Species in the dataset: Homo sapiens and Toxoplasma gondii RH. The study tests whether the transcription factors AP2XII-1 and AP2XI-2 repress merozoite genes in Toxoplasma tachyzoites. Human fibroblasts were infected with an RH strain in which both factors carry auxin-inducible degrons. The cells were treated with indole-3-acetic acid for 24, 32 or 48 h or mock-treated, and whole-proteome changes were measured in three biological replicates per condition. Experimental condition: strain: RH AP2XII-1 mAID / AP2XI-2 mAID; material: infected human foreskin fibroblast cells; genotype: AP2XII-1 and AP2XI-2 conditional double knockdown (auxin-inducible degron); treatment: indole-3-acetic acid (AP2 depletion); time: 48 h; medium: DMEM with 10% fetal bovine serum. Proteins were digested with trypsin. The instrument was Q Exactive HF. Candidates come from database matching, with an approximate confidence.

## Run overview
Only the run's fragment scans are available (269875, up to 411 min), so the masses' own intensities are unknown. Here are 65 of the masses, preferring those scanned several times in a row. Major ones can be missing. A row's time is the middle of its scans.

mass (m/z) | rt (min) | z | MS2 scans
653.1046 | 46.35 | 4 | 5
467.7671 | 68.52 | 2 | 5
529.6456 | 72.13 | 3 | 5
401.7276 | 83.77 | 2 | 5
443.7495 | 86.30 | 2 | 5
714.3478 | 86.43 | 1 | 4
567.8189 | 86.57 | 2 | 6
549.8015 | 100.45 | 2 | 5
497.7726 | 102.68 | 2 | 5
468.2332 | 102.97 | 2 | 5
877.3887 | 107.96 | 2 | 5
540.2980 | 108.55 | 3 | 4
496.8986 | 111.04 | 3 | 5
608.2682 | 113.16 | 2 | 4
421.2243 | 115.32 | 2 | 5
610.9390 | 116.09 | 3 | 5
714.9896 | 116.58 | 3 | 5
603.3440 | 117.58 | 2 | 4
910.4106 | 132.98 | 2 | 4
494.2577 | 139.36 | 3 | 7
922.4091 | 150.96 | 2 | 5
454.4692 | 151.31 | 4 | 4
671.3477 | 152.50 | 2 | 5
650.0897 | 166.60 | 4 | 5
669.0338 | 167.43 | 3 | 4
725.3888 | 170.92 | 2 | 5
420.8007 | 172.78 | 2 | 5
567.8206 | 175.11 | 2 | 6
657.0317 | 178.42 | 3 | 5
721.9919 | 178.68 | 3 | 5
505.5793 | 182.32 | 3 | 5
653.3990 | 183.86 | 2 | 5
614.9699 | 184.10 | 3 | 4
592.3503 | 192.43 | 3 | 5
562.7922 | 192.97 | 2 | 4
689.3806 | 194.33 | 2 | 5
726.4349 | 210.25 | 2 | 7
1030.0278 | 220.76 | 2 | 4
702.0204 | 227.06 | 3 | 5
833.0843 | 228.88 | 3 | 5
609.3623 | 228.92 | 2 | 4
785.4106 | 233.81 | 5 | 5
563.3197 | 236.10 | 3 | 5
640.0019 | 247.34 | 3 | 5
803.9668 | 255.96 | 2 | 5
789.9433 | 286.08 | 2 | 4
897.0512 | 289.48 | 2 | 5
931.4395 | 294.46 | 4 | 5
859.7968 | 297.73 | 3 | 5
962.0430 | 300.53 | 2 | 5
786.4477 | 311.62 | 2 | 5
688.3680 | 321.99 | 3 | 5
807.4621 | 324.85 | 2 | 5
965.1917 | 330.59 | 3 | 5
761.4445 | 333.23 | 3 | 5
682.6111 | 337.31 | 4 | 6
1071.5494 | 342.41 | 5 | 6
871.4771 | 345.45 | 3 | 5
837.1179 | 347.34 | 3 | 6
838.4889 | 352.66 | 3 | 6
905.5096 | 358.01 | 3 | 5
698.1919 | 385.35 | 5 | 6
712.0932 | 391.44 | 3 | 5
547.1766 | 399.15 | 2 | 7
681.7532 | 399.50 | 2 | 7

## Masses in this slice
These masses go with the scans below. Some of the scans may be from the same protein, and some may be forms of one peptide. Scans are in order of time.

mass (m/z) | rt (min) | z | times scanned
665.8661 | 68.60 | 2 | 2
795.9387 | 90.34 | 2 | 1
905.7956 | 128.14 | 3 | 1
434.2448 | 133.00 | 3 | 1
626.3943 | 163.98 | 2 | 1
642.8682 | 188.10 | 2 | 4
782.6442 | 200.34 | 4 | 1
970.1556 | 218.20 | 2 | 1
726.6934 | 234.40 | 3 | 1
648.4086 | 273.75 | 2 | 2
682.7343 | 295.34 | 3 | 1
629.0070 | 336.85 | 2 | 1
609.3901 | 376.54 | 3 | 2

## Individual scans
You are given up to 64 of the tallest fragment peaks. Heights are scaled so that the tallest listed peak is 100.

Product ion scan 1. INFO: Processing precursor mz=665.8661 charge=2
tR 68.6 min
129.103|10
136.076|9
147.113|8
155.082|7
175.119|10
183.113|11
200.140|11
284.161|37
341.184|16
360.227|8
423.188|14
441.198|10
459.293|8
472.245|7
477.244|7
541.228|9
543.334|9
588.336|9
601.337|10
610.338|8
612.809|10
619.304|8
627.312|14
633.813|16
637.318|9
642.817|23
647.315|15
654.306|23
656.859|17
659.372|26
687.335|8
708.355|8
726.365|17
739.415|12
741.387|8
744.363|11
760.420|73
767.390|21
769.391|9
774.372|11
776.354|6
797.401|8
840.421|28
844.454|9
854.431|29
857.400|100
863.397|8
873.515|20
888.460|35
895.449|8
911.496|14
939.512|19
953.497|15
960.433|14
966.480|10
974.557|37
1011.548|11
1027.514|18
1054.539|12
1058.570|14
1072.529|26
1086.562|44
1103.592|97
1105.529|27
Candidate: QVETLTAEVAAAK
Posterior probability: 99%
Lower-ranked matches: none in contention
Protein: Myosin heavy chain, putative (BN1205_101630, B6K9U4, Toxoplasma gondii)
Matched peaks:
y11: 1103.592
y8: 760.420
y11-NH3: 1086.562
y10: 974.557
b8-H2O: 854.431
y7: 659.372
y9: 873.515
p-H2O++: 656.859
b7-NH3: 726.365
b9-H2O: 953.497
a2: 200.140
b4-NH3: 441.198
y1-H2O: 129.103
y6: 588.336
y1: 147.113
y4: 360.227
y5: 459.293

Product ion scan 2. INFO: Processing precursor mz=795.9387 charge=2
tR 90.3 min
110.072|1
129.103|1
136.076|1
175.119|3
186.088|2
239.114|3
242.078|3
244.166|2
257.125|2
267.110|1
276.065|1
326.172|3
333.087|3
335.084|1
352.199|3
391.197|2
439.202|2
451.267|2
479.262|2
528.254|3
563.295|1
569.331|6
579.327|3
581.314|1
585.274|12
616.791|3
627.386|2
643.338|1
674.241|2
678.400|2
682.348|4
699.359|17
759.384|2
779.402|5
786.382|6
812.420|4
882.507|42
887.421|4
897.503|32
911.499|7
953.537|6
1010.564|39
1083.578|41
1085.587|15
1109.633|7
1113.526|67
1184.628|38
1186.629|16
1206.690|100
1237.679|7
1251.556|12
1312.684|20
Candidate: ANAQPVGAPSAPELLR
Posterior probability: 99%
Lower-ranked matches: none in contention
Protein: Myosin heavy chain, putative (BN1205_101630, B6K9U4, Toxoplasma gondii)
Matched peaks:
y12: 1206.690
y8: 882.507
y10: 1010.564
y11: 1109.633
y9: 953.537
b3-H2O: 239.114
y1: 175.119
b3: 257.125
y5: 627.386
b2: 186.088
b6-H2O: 563.295

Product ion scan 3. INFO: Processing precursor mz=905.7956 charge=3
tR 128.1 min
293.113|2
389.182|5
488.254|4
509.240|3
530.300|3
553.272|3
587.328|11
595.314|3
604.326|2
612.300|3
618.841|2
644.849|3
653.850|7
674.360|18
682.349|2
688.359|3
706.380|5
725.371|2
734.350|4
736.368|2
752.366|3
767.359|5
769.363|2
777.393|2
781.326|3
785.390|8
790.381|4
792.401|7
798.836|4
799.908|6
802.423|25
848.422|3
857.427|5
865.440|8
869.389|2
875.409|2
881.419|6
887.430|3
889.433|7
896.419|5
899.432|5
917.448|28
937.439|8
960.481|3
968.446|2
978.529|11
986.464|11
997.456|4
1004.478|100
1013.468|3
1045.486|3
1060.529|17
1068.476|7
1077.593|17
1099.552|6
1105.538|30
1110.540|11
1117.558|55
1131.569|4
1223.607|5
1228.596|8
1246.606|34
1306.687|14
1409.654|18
Candidate: EEIHKDLLVTGAYEISDQSGGAGGLR
Posterior probability: 99%
Lower-ranked matches: none in contention
Protein: Transmembrane emp24 domain-containing protein 10 (TMED10, P49755, Homo sapiens)
Matched peaks:
y11: 1004.478
y12: 1117.558
y13: 1246.606
y10: 917.448
y9: 802.423
y8: 674.360
y14: 1409.654
b9: 1077.593
b12: 1306.687
y7: 587.328
y11-H2O: 986.464
b8: 978.529
y9-NH3: 785.390
b7: 865.440
y13-H2O: 1228.596
b12++: 653.850
y12-H2O: 1099.552
b14++: 799.908
y10-H2O: 899.432
b6-H2O: 734.350
b12-H2O++: 644.849
b7-NH3: 848.422
b4: 509.240
b6: 752.366
y6: 530.300
y16++: 769.363
int YE: 293.113

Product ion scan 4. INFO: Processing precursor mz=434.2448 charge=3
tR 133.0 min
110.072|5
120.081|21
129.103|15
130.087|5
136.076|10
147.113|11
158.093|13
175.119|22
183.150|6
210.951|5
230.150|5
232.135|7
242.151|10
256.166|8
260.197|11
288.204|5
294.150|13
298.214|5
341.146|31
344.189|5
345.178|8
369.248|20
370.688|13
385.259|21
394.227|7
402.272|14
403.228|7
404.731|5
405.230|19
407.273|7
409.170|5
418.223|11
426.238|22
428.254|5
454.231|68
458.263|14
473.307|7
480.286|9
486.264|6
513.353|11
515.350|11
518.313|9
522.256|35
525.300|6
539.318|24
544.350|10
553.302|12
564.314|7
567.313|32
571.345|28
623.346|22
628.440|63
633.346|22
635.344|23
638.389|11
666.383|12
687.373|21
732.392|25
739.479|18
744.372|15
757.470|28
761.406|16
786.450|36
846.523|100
Candidate: IPDQLVILDM[+15.9949]K
Posterior probability: 99%
Lower-ranked matches: none in contention
Protein: Transmembrane emp24 domain-containing protein 10 (TMED10, P49755, Homo sapiens)
Matched peaks:
b4: 454.231
y4: 522.256
b5: 567.313
y5-CH4SO: 571.345
a5: 539.318
y5: 635.344
a4: 426.238
y1-H2O: 129.103
y4-CH4SO: 458.263
y2: 294.150
b6: 666.383
a6: 638.389
y1: 147.113
y3-CH4SO: 345.178
a2: 183.150
y2-CH4SO: 230.150
y1-NH3: 130.087
y3: 409.170

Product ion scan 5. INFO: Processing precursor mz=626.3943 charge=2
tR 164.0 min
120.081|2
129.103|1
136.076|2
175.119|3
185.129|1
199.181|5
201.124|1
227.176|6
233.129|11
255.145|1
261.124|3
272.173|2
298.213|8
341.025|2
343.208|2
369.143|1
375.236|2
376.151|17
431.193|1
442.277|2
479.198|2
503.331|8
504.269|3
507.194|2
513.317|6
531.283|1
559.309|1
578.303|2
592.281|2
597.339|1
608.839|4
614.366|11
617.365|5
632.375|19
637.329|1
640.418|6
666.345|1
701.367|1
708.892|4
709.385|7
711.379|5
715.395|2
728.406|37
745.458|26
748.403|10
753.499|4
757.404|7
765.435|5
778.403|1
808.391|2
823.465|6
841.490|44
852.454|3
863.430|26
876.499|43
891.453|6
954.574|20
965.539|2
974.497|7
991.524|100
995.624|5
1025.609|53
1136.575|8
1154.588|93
Candidate: LLALLNTAVAPR
Posterior probability: 99%
Lower-ranked matches: none in contention
Protein: Transmembrane protein (BN1205_067270, A0A0F7V230, Toxoplasma gondii)
Matched peaks:
y10: 1025.609
y8: 841.490
y7: 728.406
y9: 954.574
y6: 614.366
b3: 298.213
y5: 513.317
b2: 227.176
y7-NH3: 711.379
a2: 199.181
y1: 175.119
y2: 272.173
y4: 442.277
y3: 343.208
y2-NH3: 255.145
y6-NH3: 597.339

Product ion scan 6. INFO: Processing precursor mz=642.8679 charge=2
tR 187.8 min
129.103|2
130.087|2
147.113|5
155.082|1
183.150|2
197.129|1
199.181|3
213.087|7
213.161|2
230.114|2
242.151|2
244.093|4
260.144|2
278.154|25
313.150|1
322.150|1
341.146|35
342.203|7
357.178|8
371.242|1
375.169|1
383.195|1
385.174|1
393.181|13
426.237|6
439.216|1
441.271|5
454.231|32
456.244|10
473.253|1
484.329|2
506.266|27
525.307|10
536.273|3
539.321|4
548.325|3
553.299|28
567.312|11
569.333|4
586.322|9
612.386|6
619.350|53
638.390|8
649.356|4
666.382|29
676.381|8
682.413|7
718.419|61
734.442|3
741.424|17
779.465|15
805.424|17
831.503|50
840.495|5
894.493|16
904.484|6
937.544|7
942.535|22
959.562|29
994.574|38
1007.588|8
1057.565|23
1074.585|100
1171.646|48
Against scan 4, this peptide measures about 15.99 Da lighter. Shared peaks include that scan's b4, b5, b6 and y1. Shifted by that mass: scan 4's y2 to 278.154, y3 to 393.181, y4 to 506.266, y5 to 619.350.
Candidate: IPDQLVILDMK
Posterior probability: 99%
Lower-ranked matches: none in contention
Protein: Transmembrane emp24 domain-containing protein 10 (TMED10, P49755, Homo sapiens)
Matched peaks:
y9: 1074.585
y6: 718.419
y5: 619.350
y7: 831.503
y10: 1171.646
int PDQ: 341.146
b4: 454.231
b6: 666.382
y8: 959.562
int PDQLV: 553.299
y4: 506.266
y2: 278.154
y9-NH3: 1057.565
y8-NH3: 942.535
b7: 779.465
y3: 393.181
b5: 567.312
int DQLV: 456.244
y10++: 586.322
b9: 1007.588
int DQL: 357.178
a6: 638.390
int PD: 213.087
int ILD: 342.203
a4: 426.237
int VILD: 441.271
y1: 147.113
a5: 539.321
b6-NH3: 649.356
int DQ: 244.093
y1-H2O: 129.103
int LV: 213.161
a2: 183.150
y2-H2O: 260.144
y1-NH3: 130.087
int QL: 242.151
y3-H2O: 375.169

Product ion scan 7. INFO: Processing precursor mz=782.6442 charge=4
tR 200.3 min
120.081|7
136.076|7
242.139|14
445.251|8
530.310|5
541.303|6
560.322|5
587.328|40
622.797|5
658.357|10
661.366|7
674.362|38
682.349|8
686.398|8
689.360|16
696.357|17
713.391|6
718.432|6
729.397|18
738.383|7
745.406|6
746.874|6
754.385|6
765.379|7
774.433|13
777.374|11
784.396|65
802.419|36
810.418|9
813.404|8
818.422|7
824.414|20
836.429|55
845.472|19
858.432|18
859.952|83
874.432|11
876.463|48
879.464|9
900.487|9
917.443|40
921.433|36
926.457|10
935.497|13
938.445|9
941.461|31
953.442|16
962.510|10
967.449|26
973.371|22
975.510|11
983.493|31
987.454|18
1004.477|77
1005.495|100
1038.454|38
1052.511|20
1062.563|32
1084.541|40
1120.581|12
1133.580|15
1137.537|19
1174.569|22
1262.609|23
Candidate: C[+39.9949]LREEIHKDLLVTGAYEISDQSGGAGGLR
Posterior probability: 35%
Lower-ranked matches: something unlisted (65%)
Protein: Transmembrane emp24 domain-containing protein 10 (TMED10, P49755, Homo sapiens), if the peptide is right
Matched peaks:
b15++: 859.952
y11: 1004.477
y9-H2O: 784.396
y10: 917.443
y7: 587.328
y8: 674.362
b7: 921.433
y9: 802.419
b18++: 1062.563
b16++: 941.461
b22-NH3++: 1262.609
b14++: 824.414
y11-NH3: 987.454
imm. Y: 136.076
b12++: 745.406
y6: 530.310

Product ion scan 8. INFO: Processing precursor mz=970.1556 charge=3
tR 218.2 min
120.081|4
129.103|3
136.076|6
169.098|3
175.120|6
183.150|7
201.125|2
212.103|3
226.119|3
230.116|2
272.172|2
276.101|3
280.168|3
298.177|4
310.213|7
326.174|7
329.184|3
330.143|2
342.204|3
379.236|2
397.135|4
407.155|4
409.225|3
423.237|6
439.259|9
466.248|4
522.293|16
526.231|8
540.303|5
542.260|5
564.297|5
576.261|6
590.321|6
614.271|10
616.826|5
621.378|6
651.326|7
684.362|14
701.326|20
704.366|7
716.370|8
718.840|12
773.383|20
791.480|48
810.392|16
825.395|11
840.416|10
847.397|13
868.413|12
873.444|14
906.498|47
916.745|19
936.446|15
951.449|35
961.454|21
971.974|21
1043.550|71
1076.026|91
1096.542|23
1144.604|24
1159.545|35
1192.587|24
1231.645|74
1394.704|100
Candidate: APTGSQDESVTLQSLYSTHDGLVVFTR
Posterior probability: 90%
Lower-ranked matches: none in contention
Protein: Myosin heavy chain, putative (BN1205_101630, B6K9U4, Toxoplasma gondii)
Matched peaks:
y12: 1394.704
y11: 1231.645
y9: 1043.550
y7: 791.480
y8: 906.498
y10: 1144.604
y4: 522.293
y1: 175.120
y3: 423.237
imm. Y: 136.076
y5: 621.378
y10-NH3++: 564.297
b6: 542.260
imm. F: 120.081
b2: 169.098
int LQS: 329.184
int VT: 201.125

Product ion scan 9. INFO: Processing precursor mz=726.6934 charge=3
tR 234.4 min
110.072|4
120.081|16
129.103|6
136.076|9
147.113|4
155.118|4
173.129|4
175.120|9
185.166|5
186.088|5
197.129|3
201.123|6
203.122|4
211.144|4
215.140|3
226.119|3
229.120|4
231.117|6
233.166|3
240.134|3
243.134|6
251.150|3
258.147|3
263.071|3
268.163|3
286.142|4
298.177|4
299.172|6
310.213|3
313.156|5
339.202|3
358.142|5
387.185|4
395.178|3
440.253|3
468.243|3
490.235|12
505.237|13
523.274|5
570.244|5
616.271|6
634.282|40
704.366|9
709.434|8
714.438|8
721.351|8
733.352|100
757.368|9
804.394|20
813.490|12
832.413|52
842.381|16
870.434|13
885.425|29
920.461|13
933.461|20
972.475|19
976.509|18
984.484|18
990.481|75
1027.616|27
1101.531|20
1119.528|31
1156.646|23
Candidate: VMVTTLVDEAEGTVVENSER
Posterior probability: 90%
Lower-ranked matches: none in contention
Protein: Uncharacterized protein (BN1205_016000, B9Q5F7, Toxoplasma gondii)
Matched peaks:
y6: 733.352
y9: 990.481
y7: 832.413
y5: 634.282
y10: 1119.528
y10-H2O: 1101.531
y8: 933.461
y9-H2O: 972.475
y4: 505.237
y1: 175.120
b2: 231.117
int VT: 201.123
y5-H2O: 616.271
a2: 203.122
int VT-CO: 173.129
int EGTV: 387.185
int VE: 229.120
int GTV: 258.147
int TL-H2O: 197.129
int TL: 215.140
int GTV-H2O: 240.134

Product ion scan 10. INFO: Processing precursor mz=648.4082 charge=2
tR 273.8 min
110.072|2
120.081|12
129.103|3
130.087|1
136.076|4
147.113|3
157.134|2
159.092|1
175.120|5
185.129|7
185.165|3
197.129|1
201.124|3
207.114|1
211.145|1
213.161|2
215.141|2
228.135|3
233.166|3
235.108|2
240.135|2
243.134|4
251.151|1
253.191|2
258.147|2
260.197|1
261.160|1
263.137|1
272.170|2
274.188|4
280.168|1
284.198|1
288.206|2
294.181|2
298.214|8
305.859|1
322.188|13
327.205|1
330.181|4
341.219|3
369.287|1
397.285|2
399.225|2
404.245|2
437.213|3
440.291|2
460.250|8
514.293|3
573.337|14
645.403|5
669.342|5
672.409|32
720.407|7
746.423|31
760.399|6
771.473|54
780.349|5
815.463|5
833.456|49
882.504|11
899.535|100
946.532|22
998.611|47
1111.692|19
Candidate: LALVQVVLGEVR
Posterior probability: 99%
Lower-ranked matches: none in contention
Protein: Uncharacterized protein (BN1205_016000, B9Q5F7, Toxoplasma gondii)
Matched peaks:
y8: 899.535
y7: 771.473
y9: 998.611
y6: 672.409
y10: 1111.692
y5: 573.337
y8-NH3: 882.504
y4: 460.250
b3: 298.214
b2: 185.129
y1: 175.120
y2: 274.188
int VQ: 228.135
int LV-CO: 185.165
int LVQ: 341.219
int LVQV: 440.291
b4: 397.285
int LV: 213.161
a2: 157.134
int VLGE: 399.225
a4: 369.287
int ALV: 284.198
int VQV: 327.205

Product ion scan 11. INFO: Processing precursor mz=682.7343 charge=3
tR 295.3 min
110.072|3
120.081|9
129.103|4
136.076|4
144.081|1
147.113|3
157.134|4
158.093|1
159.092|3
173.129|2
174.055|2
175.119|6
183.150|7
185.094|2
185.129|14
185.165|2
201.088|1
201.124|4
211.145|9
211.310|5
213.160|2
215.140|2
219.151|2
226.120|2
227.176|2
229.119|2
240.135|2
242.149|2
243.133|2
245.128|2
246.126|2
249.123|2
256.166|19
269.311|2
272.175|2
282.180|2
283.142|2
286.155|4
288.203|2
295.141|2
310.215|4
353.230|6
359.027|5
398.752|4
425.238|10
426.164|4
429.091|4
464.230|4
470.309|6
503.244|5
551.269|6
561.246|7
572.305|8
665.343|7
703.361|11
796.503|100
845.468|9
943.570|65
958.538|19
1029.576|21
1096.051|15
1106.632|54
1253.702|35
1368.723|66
Candidate: LAALPLVDFYFPTKPVVR
Posterior probability: 99%
Lower-ranked matches: none in contention
Protein: Putative transmembrane protein (BN1205_011960, B9PUZ4, Toxoplasma gondii)
Matched peaks:
y7: 796.503
y11: 1368.723
y8: 943.570
y9: 1106.632
y10: 1253.702
b3: 256.166
y17-NH3++: 958.538
b2: 185.129
int PLVD: 425.238
imm. F: 120.081
int LP: 211.145
int PLVDF: 572.305
int LP-CO: 183.150
y4: 470.309
y1: 175.119
imm. Y: 136.076
int DFY: 426.164
a2: 157.134
int PLV: 310.215
y7++: 398.752
int LV-CO: 185.165
int ALP: 282.180
int FP: 245.128
int LV: 213.160
y1-NH3: 158.093

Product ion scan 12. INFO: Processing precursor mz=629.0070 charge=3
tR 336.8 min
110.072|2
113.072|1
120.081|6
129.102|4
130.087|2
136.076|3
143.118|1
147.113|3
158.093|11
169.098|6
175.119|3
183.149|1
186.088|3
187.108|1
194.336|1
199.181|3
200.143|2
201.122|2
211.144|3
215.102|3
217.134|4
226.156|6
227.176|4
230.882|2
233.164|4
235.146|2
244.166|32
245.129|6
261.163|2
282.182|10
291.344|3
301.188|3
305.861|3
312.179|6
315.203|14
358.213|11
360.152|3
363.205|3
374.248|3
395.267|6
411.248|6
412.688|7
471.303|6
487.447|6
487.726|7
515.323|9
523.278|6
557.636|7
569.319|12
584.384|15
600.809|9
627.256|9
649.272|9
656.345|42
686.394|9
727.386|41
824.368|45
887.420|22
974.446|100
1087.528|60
Candidate: VDPFLLLLSC[+57.0215]ASSAVHR
Posterior probability: 99%
Lower-ranked matches: none in contention
Protein: Uncharacterized protein (BN1205_016000, B9Q5F7, Toxoplasma gondii)
Matched peaks:
y9: 974.446
y10: 1087.528
y6: 656.345
y7: 727.386
y8: 887.420
int PFLLL: 584.384
y5: 569.319
y1-NH3: 158.093
int PFL: 358.213
y11++: 600.809
y15+++: 557.636
y9++: 487.726
y3: 411.248
y2: 312.179
int PF: 245.129
imm. F: 120.081
int LL: 227.176
int PF-CO: 217.134
int LL-CO: 199.181
b2: 215.102
y1: 175.119
int LS: 201.122
imm. H: 110.072
a2: 187.108

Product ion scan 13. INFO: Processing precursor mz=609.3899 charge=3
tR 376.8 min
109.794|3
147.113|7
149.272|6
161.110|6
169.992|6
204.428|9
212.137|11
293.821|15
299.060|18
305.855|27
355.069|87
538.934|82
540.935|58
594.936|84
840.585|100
Candidate: KPPPLPDAAVGAILILLK
Posterior probability: 35%
Lower-ranked matches: something unlisted (65%)
Protein: Uncharacterized protein (BN1205_016000, B9Q5F7, Toxoplasma gondii), if the peptide is right
Matched peaks:
y8: 840.585
y1: 147.113

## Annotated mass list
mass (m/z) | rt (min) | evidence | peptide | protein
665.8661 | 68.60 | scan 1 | QVETLTAEVAAAK | Myosin heavy chain, putative (B6K9U4)
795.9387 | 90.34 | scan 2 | ANAQPVGAPSAPELLR | Myosin heavy chain, putative (B6K9U4)
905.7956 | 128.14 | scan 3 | EEIHKDLLVTGAYEISDQSGGAGGLR | TMED10
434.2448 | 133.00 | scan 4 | IPDQLVILDM[+15.9949]K | TMED10
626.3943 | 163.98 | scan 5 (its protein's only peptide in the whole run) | LLALLNTAVAPR | Transmembrane protein (A0A0F7V230) (rests on one peptide)
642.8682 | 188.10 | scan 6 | IPDQLVILDMK | TMED10
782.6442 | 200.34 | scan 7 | C[+39.9949]LREEIHKDLLVTGAYEISDQSGGAGGLR (only a guess) | TMED10, if the peptide is right
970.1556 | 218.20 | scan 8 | APTGSQDESVTLQSLYSTHDGLVVFTR | Myosin heavy chain, putative (B6K9U4)
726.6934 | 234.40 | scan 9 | VMVTTLVDEAEGTVVENSER | Uncharacterized protein (B9Q5F7)
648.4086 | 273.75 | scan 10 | LALVQVVLGEVR | Uncharacterized protein (B9Q5F7)
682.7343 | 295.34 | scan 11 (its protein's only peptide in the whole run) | LAALPLVDFYFPTKPVVR | Putative transmembrane protein (B9PUZ4) (rests on one peptide)
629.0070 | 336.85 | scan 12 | VDPFLLLLSC[+57.0215]ASSAVHR | Uncharacterized protein (B9Q5F7)
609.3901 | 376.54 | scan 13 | KPPPLPDAAVGAILILLK (only a guess) | Uncharacterized protein (B9Q5F7), if the peptide is right

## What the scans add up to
- Scans 1, 2 and 8: 3 peptides of Myosin heavy chain, putative (BN1205_101630, B6K9U4, Toxoplasma gondii). These scans cover residues 52-67, 613-625 and 658-684 of its 830 residues.
- Scans 3, 4 and 6: 2 peptides of Transmembrane emp24 domain-containing protein 10 (TMED10, P49755, Homo sapiens). These scans cover residues 46-71 and 117-127 of its 219 residues. Scan 7 may belong here too.
- Scans 9, 10 and 12: 3 peptides of Uncharacterized protein (BN1205_016000, B9Q5F7, Toxoplasma gondii). These scans cover residues 192-208, 1045-1064 and 1209-1220 of its 1246 residues. Scan 13 may belong here too.